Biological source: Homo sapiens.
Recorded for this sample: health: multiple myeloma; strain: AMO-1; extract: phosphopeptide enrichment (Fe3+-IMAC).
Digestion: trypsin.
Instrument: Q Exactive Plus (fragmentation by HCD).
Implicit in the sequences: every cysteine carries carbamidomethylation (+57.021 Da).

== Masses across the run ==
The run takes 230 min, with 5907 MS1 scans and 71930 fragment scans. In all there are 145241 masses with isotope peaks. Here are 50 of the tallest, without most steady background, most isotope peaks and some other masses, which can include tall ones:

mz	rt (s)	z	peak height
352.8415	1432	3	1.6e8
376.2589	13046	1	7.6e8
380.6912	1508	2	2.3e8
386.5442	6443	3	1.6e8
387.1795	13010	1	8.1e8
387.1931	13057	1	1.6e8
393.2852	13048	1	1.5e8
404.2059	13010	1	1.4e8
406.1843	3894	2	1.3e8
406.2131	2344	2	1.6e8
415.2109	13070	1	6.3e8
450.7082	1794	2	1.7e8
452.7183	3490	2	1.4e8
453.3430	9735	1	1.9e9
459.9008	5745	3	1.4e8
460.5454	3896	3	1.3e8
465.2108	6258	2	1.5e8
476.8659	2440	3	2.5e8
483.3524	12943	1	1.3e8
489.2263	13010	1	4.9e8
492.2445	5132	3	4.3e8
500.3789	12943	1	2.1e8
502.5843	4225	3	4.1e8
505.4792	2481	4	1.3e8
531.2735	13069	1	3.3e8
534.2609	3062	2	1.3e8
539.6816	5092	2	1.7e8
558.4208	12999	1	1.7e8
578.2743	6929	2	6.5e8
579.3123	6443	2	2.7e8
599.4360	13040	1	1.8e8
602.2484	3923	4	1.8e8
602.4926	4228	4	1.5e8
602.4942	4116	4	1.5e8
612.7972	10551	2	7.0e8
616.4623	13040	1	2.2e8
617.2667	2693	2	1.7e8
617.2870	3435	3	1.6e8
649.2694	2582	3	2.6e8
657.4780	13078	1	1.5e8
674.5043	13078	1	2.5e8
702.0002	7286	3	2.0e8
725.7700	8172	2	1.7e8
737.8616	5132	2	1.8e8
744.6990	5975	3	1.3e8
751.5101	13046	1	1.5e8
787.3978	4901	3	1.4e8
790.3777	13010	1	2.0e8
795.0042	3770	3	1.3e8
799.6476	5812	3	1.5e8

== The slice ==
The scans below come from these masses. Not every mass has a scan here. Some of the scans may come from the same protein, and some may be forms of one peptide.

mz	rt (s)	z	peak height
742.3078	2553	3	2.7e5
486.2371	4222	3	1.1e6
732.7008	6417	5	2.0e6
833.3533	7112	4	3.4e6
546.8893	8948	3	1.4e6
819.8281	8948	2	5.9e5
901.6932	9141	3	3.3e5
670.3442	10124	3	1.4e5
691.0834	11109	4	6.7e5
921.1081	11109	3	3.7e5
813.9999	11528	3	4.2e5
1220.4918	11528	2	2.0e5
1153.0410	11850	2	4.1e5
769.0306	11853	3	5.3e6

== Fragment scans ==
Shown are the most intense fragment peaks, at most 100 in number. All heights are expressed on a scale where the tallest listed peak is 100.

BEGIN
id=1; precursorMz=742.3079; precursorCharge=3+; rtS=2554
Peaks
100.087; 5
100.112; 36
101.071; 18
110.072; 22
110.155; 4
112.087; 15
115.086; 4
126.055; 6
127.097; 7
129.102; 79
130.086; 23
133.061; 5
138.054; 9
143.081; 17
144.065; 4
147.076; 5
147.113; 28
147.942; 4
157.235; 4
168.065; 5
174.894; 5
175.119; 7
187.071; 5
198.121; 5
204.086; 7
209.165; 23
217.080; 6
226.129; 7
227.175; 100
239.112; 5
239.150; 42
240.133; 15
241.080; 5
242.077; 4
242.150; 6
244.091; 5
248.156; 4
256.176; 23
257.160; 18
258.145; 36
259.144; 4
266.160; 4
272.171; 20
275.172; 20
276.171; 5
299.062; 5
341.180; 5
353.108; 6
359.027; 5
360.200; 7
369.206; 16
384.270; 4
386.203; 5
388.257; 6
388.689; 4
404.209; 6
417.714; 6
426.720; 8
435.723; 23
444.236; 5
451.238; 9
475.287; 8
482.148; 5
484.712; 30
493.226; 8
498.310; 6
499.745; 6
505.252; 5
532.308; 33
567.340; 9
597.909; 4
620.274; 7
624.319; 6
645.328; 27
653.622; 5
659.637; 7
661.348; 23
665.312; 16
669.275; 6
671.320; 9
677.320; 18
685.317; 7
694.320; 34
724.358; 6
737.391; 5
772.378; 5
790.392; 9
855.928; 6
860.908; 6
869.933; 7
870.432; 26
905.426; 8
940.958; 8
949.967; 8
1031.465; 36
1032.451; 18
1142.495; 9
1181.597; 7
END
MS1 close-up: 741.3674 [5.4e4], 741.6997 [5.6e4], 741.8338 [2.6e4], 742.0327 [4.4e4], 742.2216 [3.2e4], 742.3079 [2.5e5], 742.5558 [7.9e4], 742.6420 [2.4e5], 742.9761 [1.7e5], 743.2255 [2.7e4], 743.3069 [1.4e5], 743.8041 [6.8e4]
Peak identities: 101.071: imm. Q | 112.087: imm. R-NH3 | 129.102: y1-H2O | 130.086: y1-NH3 | 147.113: y1 | 239.150: b2-NH3 | 256.176: b2 | 257.160: y2-H2O | 258.145: y2-NH3 | 275.172: y2 | 384.270: b3 | 386.203: int(GSLQ) | 388.257: y3 | 435.723: b8-H3PO4 2+ | 475.287: y4 | 484.712: b8 2+ | 498.310: b4 | 532.308: y5 | 567.340: b5-H3PO4 | 661.348: y6 | 665.312: b5 | 669.275: b12-H3PO4 2+ | 772.378: y7-H2O | 790.392: y7 | 905.426: y8 | 1031.465: y10-H3PO4
Likeliest peptide: VRKNS[Phospho]STDQGS[Phospho]DEEGSLQK
Confidence in the match: 80%
Close rivals: VRKNSS[Phospho]TDQGS[Phospho]DEEGSLQK (10%); VRKNSST[Phospho]DQGS[Phospho]DEEGSLQK (5%)
Too few site-determining ions to place the modification firmly.
From: General transcription factor 3C polypeptide 1 (GTF3C1, Q12789)

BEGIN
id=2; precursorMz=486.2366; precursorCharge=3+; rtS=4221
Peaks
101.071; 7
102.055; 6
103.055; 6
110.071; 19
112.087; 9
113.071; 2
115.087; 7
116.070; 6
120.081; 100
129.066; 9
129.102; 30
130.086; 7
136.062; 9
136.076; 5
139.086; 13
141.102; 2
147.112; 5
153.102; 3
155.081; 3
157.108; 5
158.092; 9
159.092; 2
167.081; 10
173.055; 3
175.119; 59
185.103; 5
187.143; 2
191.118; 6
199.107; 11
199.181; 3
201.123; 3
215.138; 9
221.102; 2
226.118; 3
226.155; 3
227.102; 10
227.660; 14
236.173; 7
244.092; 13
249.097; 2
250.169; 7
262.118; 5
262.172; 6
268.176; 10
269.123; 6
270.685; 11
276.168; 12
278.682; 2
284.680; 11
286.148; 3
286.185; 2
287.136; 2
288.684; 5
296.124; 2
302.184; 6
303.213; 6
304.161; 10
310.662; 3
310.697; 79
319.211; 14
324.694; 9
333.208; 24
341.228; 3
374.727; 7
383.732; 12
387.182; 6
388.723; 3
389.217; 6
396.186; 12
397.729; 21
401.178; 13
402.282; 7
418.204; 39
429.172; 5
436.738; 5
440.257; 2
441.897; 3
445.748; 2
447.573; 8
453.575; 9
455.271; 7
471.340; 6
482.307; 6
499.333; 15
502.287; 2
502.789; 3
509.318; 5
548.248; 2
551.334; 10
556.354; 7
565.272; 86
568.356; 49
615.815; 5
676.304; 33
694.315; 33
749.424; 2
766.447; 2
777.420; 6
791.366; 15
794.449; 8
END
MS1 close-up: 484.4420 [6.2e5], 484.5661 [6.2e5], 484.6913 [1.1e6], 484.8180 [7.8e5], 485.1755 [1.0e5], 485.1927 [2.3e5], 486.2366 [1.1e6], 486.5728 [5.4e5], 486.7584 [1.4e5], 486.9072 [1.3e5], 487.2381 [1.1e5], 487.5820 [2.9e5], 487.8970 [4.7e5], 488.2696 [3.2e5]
Peak identities: 102.055: imm. E | 112.087: imm. R-NH3 | 120.081: imm. F | 157.108: y1-H2O | 158.092: y1-NH3 | 175.119: y1 | 187.143: int(TL-CO) | 199.107: int(PE-CO) | 215.138: int(TL) | 227.102: int(PE) | 244.092: int(NE) | 250.169: b4 2+ | 262.118: int(FN) | 268.176: b2-NH3 | 284.680: b5-H3PO4 2+ | 286.148: y2-H2O | 287.136: y2-NH3 | 304.161: y2 | 333.208: b6-H3PO4 2+ | 387.182: y6-H2O 2+ | 396.186: y6 2+ | 397.729: b7-H3PO4 2+ | 401.178: y3-NH3 | 418.204: y3 | 453.575: prec-H3PO4 3+ | 471.340: a4 | 482.307: b4-NH3 | 499.333: b4 | 548.248: y4-NH3 | 565.272: y4 | 568.356: b5-H3PO4 | 615.815: y10-H3PO4 2+ | 676.304: y5-H2O | 694.315: y5 | 791.366: y6 | 794.449: b7-H3PO4
Likeliest peptide: KRTLS[Phospho]PEFNER
Confidence in the match: 99%
Close rivals: -
From: Extended synaptotagmin-1 (ESYT1, Q9BSJ8)

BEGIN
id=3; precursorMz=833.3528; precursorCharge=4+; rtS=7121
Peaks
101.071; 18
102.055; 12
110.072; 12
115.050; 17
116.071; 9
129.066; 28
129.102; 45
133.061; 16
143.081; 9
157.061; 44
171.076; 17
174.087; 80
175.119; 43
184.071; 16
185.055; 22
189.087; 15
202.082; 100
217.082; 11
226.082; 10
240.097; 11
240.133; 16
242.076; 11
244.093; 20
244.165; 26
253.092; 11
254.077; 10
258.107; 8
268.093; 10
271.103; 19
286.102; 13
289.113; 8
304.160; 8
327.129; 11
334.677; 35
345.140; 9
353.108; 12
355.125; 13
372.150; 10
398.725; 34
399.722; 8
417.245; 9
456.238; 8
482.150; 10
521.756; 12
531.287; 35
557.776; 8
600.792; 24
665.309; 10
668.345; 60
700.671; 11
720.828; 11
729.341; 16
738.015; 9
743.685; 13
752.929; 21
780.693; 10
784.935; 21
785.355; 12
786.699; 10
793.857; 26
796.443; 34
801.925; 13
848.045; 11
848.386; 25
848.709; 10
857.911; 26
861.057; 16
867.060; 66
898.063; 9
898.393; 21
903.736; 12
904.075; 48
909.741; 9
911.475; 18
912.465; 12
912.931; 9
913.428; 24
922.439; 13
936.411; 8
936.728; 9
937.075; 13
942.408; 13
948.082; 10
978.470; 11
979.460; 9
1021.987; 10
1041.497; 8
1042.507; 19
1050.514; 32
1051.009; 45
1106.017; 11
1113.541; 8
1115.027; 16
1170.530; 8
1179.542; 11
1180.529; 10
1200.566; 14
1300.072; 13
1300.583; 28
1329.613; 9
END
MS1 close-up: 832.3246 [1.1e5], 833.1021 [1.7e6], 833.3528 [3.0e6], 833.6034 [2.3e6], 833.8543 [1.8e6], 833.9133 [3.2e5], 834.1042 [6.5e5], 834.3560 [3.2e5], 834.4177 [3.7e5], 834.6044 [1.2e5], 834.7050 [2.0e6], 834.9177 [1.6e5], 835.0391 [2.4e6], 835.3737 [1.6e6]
Peak identities: 101.071: imm. Q | 102.055: imm. E | 110.072: imm. H | 171.076: int(ST-H2O) | 174.087: a2 | 175.119: y1 | 184.071: b2-H2O | 185.055: b2-NH3 | 189.087: int(ST) | 202.082: b2 | 217.082: int(TD) | 240.097: int(EQ-H2O) | 244.093: int(DQ) | 258.107: int(EQ) | 271.103: b3-H2O | 289.113: b3 | 304.160: y2 | 327.129: int(TDQ-H2O) | 334.677: y5 2+ | 345.140: int(TDQ) | 372.150: b4-H2O | 398.725: y6 2+ | 417.245: y3 | 456.238: y7 2+ | 521.756: y8 2+ | 531.287: y4 | 600.792: y10 2+ | 665.309: y11 2+ | 668.345: y5 | 700.671: y18 3+ | 720.828: y12-NH3 2+ | 729.341: y12 2+ | 743.685: y19 3+ | 785.355: y13-NH3 2+ | 786.699: y20 3+ | 793.857: y13 2+ | 796.443: y6 | 857.911: y14 2+ | 911.475: y7 | 912.931: y15-H2O 2+ | 913.428: y15-NH3 2+ | 942.408: y24 3+ | 978.470: y16 2+ | 1021.987: y17 2+ | 1041.497: y18-H2O 2+ | 1042.507: y8 | 1050.514: y18 2+ | 1051.009: y18 2+ isotope | 1106.017: y19-H2O 2+ | 1113.541: y9 | 1115.027: y19 2+ | 1170.530: y20-H2O 2+ | 1179.542: y20 2+ | 1200.566: y10 | 1300.072: y23-H3PO4 2+ | 1300.583: y23-H3PO4 2+ isotope | 1329.613: y11
Likeliest peptide: NSSTDQGS[Phospho]DEEGSLQKEQESAMDKHNLER at M+1
Confidence in the match: 75%
Close rivals: NSST[Phospho]DQGSDEEGSLQKEQESAMDKHNLER at M+1 (10%); NSS[Phospho]TDQGSDEEGSLQKEQESAMDKHNLER at M+1 (10%)
Too few site-determining ions to place the modification firmly.
From: General transcription factor 3C polypeptide 1 (GTF3C1, Q12789)

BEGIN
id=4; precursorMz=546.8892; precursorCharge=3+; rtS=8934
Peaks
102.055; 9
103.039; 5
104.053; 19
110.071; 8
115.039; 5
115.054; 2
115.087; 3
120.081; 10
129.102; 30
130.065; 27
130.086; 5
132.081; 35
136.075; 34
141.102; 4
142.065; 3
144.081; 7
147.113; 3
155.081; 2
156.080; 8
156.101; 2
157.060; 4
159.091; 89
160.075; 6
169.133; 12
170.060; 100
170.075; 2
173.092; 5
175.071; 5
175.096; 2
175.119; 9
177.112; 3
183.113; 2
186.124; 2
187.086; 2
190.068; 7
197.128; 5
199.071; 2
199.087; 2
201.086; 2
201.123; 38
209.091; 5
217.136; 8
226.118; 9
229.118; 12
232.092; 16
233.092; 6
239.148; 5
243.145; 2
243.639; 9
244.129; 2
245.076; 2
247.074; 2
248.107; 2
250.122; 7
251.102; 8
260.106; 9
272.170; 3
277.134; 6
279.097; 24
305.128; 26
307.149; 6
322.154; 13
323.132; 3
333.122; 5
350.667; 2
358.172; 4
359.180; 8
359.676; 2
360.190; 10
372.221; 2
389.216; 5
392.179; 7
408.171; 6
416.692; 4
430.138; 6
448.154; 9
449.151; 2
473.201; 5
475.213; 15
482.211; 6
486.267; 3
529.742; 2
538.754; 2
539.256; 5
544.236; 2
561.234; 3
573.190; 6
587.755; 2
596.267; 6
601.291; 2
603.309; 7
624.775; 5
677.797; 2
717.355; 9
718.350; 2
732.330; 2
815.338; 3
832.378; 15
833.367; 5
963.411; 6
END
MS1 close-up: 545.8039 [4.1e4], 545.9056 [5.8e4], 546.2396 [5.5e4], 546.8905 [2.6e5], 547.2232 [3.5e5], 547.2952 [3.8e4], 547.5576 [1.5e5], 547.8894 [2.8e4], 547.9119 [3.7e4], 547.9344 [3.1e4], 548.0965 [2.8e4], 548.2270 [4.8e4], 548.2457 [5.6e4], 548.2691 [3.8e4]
Peak identities: 104.053: imm. M | 136.075: imm. Y | 159.091: imm. W | 175.071: y2-H3PO4 | 232.092: y3-H3PO4 | 322.154: a2 | 358.172: int(DNK) | 359.180: y7-H3PO4 2+ | 360.190: y4-H3PO4 | 372.221: int(KDK) | 392.179: int(YDL) | 408.171: y7 2+ | 416.692: y8-H3PO4 2+ | 473.201: int(DNKD) | 475.213: y5-H3PO4 | 482.211: y9-H3PO4 2+ | 486.267: int(NKDK) | 538.754: y10-H3PO4 2+ | 573.190: y5 | 587.755: y10 2+ | 596.267: y11-H3PO4 2+ | 603.309: y6-H3PO4 | 677.797: y12-H3PO4 2+ | 717.355: y7-H3PO4 | 815.338: y7 | 832.378: y8-H3PO4 | 963.411: y9-H3PO4
Likeliest peptide: WYDLMDNKDKGS[Phospho]S
Confidence in the match: 55%
Close rivals: WYDLMDNKDKGSS[Phospho] (40%)
Too few site-determining ions to place the modification firmly.
From: Extended synaptotagmin-1 (ESYT1, Q9BSJ8)

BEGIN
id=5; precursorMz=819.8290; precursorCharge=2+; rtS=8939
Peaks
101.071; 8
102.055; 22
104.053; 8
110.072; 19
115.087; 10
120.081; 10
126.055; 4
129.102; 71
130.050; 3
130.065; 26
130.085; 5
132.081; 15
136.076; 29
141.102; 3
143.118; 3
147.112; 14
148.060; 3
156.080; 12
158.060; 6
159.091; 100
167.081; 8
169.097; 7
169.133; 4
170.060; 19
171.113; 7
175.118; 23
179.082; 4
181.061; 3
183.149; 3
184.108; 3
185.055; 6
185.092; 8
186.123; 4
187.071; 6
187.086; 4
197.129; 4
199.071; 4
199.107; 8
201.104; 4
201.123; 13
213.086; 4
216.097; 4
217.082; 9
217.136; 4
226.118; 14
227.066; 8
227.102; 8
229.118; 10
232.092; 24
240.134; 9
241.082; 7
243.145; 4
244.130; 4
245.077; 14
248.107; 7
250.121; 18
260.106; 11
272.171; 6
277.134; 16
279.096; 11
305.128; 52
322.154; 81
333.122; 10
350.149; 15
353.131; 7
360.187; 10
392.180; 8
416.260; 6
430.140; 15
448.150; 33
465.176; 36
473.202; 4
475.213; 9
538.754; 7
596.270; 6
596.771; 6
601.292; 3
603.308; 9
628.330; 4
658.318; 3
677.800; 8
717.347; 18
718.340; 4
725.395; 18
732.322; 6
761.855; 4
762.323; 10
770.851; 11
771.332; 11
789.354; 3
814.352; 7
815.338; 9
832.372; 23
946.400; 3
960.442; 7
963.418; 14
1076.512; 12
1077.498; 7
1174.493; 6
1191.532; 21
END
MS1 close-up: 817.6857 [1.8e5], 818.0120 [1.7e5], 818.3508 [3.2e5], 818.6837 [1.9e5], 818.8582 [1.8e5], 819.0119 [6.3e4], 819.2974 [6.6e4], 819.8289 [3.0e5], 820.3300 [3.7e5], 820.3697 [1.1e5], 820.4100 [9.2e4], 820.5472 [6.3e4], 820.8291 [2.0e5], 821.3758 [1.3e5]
Peak identities: 104.053: imm. M | 136.076: imm. Y | 159.091: imm. W | 232.092: y3-H3PO4 | 322.154: a2 | 350.149: b2 | 360.187: y4-H3PO4 | 392.180: int(YDL) | 465.176: b3 | 473.202: int(DNKD) | 475.213: y5-H3PO4 | 538.754: y10-H3PO4 2+ | 596.270: y11-H3PO4 2+ | 596.771: y11-H3PO4 2+ isotope | 603.308: y6-H3PO4 | 677.800: y12-H3PO4 2+ | 717.347: y7-H3PO4 | 770.851: prec-H3PO4 2+ | 815.338: y7 | 832.372: y8-H3PO4 | 963.418: y9-H3PO4 | 1076.512: y10-H3PO4 | 1174.493: y10 | 1191.532: y11-H3PO4
Likeliest peptide: WYDLMDNKDKGS[Phospho]S
Confidence in the match: 65%
Close rivals: WYDLMDNKDKGSS[Phospho] (35%)
Too few site-determining ions to place the modification firmly.
From: Extended synaptotagmin-1 (ESYT1, Q9BSJ8)

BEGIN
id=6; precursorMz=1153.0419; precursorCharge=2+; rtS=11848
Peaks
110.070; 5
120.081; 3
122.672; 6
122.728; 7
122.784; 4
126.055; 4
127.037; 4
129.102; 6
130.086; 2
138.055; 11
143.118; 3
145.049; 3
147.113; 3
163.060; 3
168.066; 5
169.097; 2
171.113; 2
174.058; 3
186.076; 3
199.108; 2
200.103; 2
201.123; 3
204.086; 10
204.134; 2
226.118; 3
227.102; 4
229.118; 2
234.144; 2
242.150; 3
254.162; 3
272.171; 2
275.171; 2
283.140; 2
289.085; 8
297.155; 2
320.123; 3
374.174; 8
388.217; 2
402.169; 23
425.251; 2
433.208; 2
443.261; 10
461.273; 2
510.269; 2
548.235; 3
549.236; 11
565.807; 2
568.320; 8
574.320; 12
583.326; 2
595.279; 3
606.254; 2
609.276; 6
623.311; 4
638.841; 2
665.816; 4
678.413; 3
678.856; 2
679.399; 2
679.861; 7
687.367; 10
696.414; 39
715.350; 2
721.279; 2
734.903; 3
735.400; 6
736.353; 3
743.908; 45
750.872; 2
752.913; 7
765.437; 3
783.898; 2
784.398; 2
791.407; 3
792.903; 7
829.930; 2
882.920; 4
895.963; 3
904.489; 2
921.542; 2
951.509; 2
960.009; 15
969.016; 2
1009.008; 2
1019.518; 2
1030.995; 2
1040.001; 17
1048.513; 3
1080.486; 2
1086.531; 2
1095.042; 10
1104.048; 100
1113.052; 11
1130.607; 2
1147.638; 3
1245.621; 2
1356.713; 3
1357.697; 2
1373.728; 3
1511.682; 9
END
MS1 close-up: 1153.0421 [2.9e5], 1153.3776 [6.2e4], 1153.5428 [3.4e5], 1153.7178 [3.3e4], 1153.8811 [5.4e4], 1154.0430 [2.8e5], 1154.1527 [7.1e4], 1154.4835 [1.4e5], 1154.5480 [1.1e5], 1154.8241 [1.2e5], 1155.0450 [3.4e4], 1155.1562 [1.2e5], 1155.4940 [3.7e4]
Peak identities: 120.081: imm. F | 129.102: y1-H2O | 130.086: y1-NH3 | 147.113: y1 | 169.097: int(PA) | 174.058: b1 | 199.108: int(PE-CO) | 200.103: int(AAG) | 201.123: int(DL-CO) | 204.134: y2 | 227.102: int(PE) | 229.118: int(DL) | 254.162: int(PR) | 275.171: y3 | 289.085: b2 | 297.155: int(PAAG) | 320.123: int(FGD) | 374.174: a3 | 402.169: b3 | 433.208: int(DLFG) | 443.261: y5 | 549.236: b4 | 574.320: y11-H3PO4 2+ | 606.254: b5 | 623.311: y11 2+ | 638.841: y12-H3PO4 2+ | 687.367: y13-H3PO4 2+ | 696.414: y7 | 721.279: b6 | 736.353: y13 2+ | 743.908: y14-H3PO4 2+ | 765.437: y8-H3PO4 | 783.898: y14-H2O 2+ | 784.398: y14-H2O 2+ isotope | 792.903: y14 2+ | 829.930: y16-H3PO4 2+ | 882.920: b15-H3PO4 2+ | 921.542: y9-H3PO4 | 960.009: y18-H3PO4 2+ | 1009.008: y18 2+ | 1019.518: y9 | 1030.995: b19-H3PO4 2+ | 1104.048: prec-H3PO4 2+ | 1147.638: y11-H3PO4 | 1245.621: y11 | 1373.728: y13-H3PO4 | 1511.682: b13-H3PO4
Likeliest peptide: [Acetyl]-MDLFGDLPEPERS[Phospho]PRPAAGK
Confidence in the match: 99%
Close rivals: -
From: Integrin-linked kinase-associated serine/threonine phosphatase 2C (ILKAP, Q9H0C8)

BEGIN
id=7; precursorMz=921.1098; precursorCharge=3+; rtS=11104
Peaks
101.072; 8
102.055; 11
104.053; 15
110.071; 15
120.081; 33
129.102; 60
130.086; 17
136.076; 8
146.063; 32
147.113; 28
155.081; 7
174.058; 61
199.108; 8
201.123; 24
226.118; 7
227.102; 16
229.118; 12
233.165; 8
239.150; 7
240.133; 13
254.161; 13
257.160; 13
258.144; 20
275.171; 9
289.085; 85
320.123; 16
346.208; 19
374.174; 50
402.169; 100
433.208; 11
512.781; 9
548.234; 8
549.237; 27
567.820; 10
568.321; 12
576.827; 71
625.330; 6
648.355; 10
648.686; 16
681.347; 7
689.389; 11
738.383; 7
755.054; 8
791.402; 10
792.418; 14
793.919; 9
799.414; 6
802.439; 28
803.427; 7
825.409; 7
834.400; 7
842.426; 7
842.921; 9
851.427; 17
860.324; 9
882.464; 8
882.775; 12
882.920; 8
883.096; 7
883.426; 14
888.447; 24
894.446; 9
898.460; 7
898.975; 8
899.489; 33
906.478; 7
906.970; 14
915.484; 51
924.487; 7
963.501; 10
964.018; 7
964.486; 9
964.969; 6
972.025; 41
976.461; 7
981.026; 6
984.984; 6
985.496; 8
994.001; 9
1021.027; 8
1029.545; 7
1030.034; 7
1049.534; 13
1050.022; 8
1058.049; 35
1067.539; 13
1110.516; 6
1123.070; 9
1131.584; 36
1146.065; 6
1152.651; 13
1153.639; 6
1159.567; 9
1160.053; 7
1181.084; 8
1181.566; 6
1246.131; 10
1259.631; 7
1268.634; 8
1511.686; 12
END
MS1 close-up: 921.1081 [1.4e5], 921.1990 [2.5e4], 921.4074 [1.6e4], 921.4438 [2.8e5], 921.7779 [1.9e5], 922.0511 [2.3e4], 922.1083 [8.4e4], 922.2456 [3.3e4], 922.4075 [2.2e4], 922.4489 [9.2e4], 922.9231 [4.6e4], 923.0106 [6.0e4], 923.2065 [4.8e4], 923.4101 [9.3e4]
Against scan 6, this peptide measures about 456.24 Da heavier. The peaks in common include scan 6's b1, b2, b3, b4 and y1. Moved by the same mass, divided by the ion's charge: that scan's y5 to 899.489 (y9 here), y7 to 1152.651 (y11 here), y11 2+ to 851.427 (y15 2+ here).
Peak identities: 101.072: imm. Q | 102.055: imm. E | 104.053: imm. M | 120.081: imm. F | 129.102: y1-H2O | 130.086: y1-NH3 | 146.063: a1 | 147.113: y1 | 174.058: b1 | 199.108: int(PE-CO) | 201.123: int(DL-CO) | 227.102: int(PE) | 229.118: int(DL) | 240.133: int(PAA) | 254.161: int(PR) | 257.160: y2-H2O | 258.144: y2-NH3 | 275.171: y2 | 289.085: b2 | 320.123: int(FGD) | 346.208: y3 | 374.174: a3 | 402.169: b3 | 433.208: int(DLFG) | 549.237: b4 | 567.820: y11-H2O 2+ | 568.321: y11-H2O 2+ isotope | 576.827: y11 2+ | 689.389: y13-H3PO4 2+ | 738.383: y13 2+ | 802.439: y8 | 842.426: y15-H2O 2+ | 842.921: y15-NH3 2+ | 851.427: y15 2+ | 882.464: y9-NH3 | 882.920: b15-H3PO4 2+ | 883.426: b15-H3PO4 2+ isotope | 888.447: prec-H3PO4 3+ | 899.489: y9 | 915.484: y17-H3PO4 2+ | 972.025: y18-H3PO4 2+ | 1029.545: y19-H3PO4 2+ | 1058.049: y20-H3PO4 2+ | 1131.584: y21-H3PO4 2+ | 1152.651: y11 | 1159.567: b21-H3PO4 2+ | 1511.686: b13-H3PO4
Likeliest peptide: [Acetyl]-MDLFGDLPEPERS[Phospho]PRPAAGKEAQK
Confidence in the match: 99%
Close rivals: -
From: Integrin-linked kinase-associated serine/threonine phosphatase 2C (ILKAP, Q9H0C8)

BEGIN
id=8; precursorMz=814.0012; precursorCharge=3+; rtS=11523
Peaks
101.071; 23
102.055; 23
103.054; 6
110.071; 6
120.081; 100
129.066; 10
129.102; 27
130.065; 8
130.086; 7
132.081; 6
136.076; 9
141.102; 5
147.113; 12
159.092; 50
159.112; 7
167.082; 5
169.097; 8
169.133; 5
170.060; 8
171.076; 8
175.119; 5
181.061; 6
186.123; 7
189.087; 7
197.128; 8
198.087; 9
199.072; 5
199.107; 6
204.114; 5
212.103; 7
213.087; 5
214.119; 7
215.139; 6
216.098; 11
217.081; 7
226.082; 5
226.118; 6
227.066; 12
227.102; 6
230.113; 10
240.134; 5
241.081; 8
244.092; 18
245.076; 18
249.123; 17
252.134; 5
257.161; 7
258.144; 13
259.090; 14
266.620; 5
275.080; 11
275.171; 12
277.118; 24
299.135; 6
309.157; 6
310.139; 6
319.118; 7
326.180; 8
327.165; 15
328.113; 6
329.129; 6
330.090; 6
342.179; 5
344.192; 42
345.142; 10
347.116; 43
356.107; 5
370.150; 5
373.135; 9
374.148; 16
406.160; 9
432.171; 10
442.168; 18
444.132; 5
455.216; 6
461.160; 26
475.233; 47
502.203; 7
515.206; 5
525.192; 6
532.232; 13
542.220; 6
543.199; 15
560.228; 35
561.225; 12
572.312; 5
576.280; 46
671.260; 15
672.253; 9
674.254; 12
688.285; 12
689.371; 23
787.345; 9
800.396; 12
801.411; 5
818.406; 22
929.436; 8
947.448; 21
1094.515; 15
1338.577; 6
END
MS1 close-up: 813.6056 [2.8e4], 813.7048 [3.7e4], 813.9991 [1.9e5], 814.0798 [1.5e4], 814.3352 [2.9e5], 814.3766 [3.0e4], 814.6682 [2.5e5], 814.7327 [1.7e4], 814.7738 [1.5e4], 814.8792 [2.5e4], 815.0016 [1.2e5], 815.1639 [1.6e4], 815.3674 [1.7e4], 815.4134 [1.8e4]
Peak identities: 101.071: imm. Q | 102.055: imm. E | 120.081: imm. F | 129.102: y1-H2O | 130.086: y1-NH3 | 147.113: y1 | 159.092: imm. W | 171.076: int(ST-H2O) | 186.123: int(NV-CO) | 189.087: int(ST) | 197.128: int(LT-H2O) | 198.087: int(QS-H2O) | 212.103: int(TQ-H2O) | 214.119: int(NV) | 215.139: int(LT) | 216.098: int(QS) | 217.081: int(DE-CO) | 227.066: int(DE-H2O) | 230.113: int(TQ) | 241.081: int(EE-H2O) | 244.092: int(QD) | 245.076: int(DE) | 249.123: int(EF-CO) | 257.161: y2-H2O | 258.144: y2-NH3 | 259.090: int(EE) | 275.080: int(CN) | 275.171: y2 | 277.118: int(EF) | 319.118: a2 | 342.179: int(NVQ) | 344.192: y3-H3PO4 | 345.142: int(TQD) | 347.116: b2 | 373.135: int(QDE) | 374.148: int(CNV) | 406.160: int(EFE) | 432.171: int(STQD) | 442.168: y3 | 444.132: b3-NH3 | 461.160: b3 | 475.233: y4-H3PO4 | 502.203: int(CNVQ) | 532.232: a4 | 542.220: b4-H2O | 543.199: b4-NH3 | 560.228: b4 | 576.280: y5-H3PO4 | 671.260: b5-NH3 | 674.254: y5 | 688.285: b5 | 787.345: y6 | 818.406: y7-H3PO4 | 947.448: y8-H3PO4 | 1094.515: y9-H3PO4 | 1338.577: y11-H3PO4
Likeliest peptide: WCNVQSTQDEFEELTMS[Phospho]QK
Confidence in the match: 99%
Close rivals: -
From: Deoxycytidine kinase (DCK, P27707)

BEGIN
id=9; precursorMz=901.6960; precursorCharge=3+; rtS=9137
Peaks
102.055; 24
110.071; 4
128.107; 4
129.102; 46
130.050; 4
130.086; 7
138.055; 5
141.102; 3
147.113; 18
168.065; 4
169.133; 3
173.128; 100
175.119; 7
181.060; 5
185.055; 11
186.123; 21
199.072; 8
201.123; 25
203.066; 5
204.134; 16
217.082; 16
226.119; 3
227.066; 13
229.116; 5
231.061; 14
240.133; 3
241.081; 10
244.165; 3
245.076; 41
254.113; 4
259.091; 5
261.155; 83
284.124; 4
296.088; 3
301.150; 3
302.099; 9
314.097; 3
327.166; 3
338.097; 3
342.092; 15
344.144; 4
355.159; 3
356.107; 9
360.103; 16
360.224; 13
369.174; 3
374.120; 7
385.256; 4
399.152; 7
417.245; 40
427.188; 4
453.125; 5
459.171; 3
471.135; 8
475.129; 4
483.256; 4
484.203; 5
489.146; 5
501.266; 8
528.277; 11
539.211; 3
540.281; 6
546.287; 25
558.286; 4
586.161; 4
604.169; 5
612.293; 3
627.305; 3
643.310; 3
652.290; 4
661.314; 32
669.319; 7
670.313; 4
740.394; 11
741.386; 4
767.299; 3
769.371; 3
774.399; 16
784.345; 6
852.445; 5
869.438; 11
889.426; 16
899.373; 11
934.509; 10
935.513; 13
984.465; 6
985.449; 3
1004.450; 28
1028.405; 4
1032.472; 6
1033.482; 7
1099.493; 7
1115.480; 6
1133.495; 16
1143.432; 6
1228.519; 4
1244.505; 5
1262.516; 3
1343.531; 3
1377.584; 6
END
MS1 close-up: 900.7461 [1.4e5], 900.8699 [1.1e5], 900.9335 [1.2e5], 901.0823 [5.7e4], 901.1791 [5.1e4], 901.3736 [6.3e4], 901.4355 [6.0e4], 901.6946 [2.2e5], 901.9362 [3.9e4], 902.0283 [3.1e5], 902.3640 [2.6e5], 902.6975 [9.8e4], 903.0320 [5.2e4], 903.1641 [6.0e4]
Peak identities: 102.055: imm. E | 129.102: y1-H2O | 130.086: y1-NH3 | 147.113: y1 | 173.128: a2 | 186.123: y2-H2O | 201.123: b2 | 203.066: int(DD-CO) | 204.134: y2 | 217.082: int(ED-CO) | 227.066: int(ED-H2O) | 229.116: int(DL) | 231.061: int(DD) | 240.133: b3-H2O | 241.081: int(EE-H2O) | 245.076: int(ED) | 259.091: int(EE) | 261.155: y3 | 301.150: int(GKD) | 302.099: int(DEG) | 342.092: int(EDD-H2O) | 344.144: int(DDL) | 356.107: int(EDE-H2O) | 360.103: int(EDD) | 360.224: y4 | 374.120: int(EDE) | 417.245: y5 | 459.171: int(DDLD) | 475.129: int(DDED) | 483.256: b5-H2O | 489.146: int(EDDE) | 501.266: b5 | 528.277: y6-H2O | 540.281: b6-H2O | 546.287: y6 | 558.286: b6 | 627.305: b7-H3PO4 | 643.310: y7-H2O | 661.314: y7 | 740.394: b8-H3PO4 | 774.399: y8 | 869.438: b9-H3PO4 | 889.426: y9 | 984.465: b10-H3PO4 | 1004.450: y10 | 1099.493: b11-H3PO4 | 1115.480: y11-H2O | 1133.495: y11
Likeliest peptide: SLGKDGS[Phospho]LEDDEDEEDDLDEGVGGK
Confidence in the match: 99%
Close rivals: -
From: General transcription factor 3C polypeptide 1 (GTF3C1, Q12789)

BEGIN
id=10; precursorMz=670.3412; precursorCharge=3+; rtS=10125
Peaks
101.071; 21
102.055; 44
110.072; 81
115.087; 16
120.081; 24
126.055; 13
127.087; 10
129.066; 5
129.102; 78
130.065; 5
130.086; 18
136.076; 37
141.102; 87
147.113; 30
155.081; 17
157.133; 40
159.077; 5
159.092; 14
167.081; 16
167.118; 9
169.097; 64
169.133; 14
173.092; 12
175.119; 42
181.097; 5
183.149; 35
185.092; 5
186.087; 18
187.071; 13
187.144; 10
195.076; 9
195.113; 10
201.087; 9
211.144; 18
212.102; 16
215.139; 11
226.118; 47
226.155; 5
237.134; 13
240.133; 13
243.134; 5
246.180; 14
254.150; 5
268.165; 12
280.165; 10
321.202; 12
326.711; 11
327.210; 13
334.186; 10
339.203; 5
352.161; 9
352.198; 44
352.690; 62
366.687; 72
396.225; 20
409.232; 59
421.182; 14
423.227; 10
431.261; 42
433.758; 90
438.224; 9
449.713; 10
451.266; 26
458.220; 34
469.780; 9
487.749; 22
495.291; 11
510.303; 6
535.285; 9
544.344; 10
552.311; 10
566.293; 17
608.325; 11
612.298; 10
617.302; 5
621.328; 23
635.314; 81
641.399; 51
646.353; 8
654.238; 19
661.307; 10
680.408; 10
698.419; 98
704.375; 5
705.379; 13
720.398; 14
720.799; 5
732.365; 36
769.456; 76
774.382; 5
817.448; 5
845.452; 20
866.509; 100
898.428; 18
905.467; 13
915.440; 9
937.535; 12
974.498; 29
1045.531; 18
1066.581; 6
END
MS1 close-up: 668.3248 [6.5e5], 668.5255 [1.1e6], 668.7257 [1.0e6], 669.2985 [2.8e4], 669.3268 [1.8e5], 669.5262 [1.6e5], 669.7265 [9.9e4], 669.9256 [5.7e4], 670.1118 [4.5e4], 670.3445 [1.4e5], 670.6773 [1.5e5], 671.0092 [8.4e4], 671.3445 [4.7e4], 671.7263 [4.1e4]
Peak identities: 101.071: imm. Q | 102.055: imm. E | 110.072: imm. H | 127.087: int(GP-CO) | 129.066: int(AG) | 129.102: y1-H2O | 130.086: y1-NH3 | 141.102: int(AP-CO) | 147.113: y1 | 155.081: int(GP) | 169.097: int(AP) | 173.092: int(EA-CO) | 183.149: int(PL-CO) | 186.087: int(GQ) | 187.144: a2 | 201.087: int(EA) | 211.144: int(PL) | 215.139: b2 | 226.118: int(PAG) | 237.134: int(HV) | 240.133: int(APA) | 243.134: int(LE) | 246.180: y2 | 268.165: int(GPL) | 321.202: y6 2+ | 334.186: b3-H2O | 339.203: int(AGPL) | 352.161: int(HVD) | 352.198: b3 | 366.687: b7-H3PO4 2+ | 396.225: int(PLGQ) | 423.227: b8-H3PO4 2+ | 431.261: y4 | 433.758: y9 2+ | 451.266: b4 | 487.749: b9-H3PO4 2+ | 495.291: int(PLGQV) | 544.344: y5 | 566.293: b5 | 635.314: b6-H3PO4 | 641.399: y6 | 698.419: y7 | 732.365: b7-H3PO4 | 769.456: y8 | 845.452: b8-H3PO4 | 866.509: y9 | 974.498: b9-H3PO4 | 1045.531: b10-H3PO4 | 1066.581: y11
Likeliest peptide: LTHVDS[Phospho]PLEAPAGPLGQVK
Confidence in the match: 99%
Close rivals: -
From: Extended synaptotagmin-1 (ESYT1, Q9BSJ8)

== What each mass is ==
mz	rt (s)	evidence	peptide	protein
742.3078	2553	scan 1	VRKNS[Phospho]STDQGS[Phospho]DEEGSLQK (site uncertain)	GTF3C1
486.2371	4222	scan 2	KRTLS[Phospho]PEFNER	ESYT1
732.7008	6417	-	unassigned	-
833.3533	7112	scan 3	NSSTDQGS[Phospho]DEEGSLQKEQESAMDKHNLER at M+1 (site uncertain)	GTF3C1
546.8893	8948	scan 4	WYDLMDNKDKGS[Phospho]S (site uncertain)	ESYT1
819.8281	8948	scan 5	WYDLMDNKDKGS[Phospho]S (site uncertain)	ESYT1
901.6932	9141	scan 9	SLGKDGS[Phospho]LEDDEDEEDDLDEGVGGK	GTF3C1
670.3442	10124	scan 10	LTHVDS[Phospho]PLEAPAGPLGQVK	ESYT1
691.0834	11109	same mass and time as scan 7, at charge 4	[Acetyl]-MDLFGDLPEPERS[Phospho]PRPAAGKEAQK	ILKAP
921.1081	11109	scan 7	[Acetyl]-MDLFGDLPEPERS[Phospho]PRPAAGKEAQK	ILKAP
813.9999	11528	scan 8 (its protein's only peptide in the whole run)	WCNVQSTQDEFEELTMS[Phospho]QK	DCK (rests on one peptide)
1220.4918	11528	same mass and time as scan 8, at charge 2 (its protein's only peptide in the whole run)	WCNVQSTQDEFEELTMS[Phospho]QK	DCK (rests on one peptide)
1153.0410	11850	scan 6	[Acetyl]-MDLFGDLPEPERS[Phospho]PRPAAGK	ILKAP
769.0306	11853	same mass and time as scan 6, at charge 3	[Acetyl]-MDLFGDLPEPERS[Phospho]PRPAAGK	ILKAP

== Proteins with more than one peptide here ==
- Scans 1, 3 and 9: 3 peptides of General transcription factor 3C polypeptide 1 (GTF3C1, Q12789). These scans cover residues 1058-1089 and 1605-1629 of its 2109 residues.
- Scans 2, 4, 5 and 10: 3 peptides of Extended synaptotagmin-1 (ESYT1, Q9BSJ8). These scans cover residues 958-976, 1030-1040 and 1092-1104 of its 1104 residues.
- Scans 6 and 7: 2 peptides of Integrin-linked kinase-associated serine/threonine phosphatase 2C (ILKAP, Q9H0C8). These scans cover residues 1-24 of its 392 residues.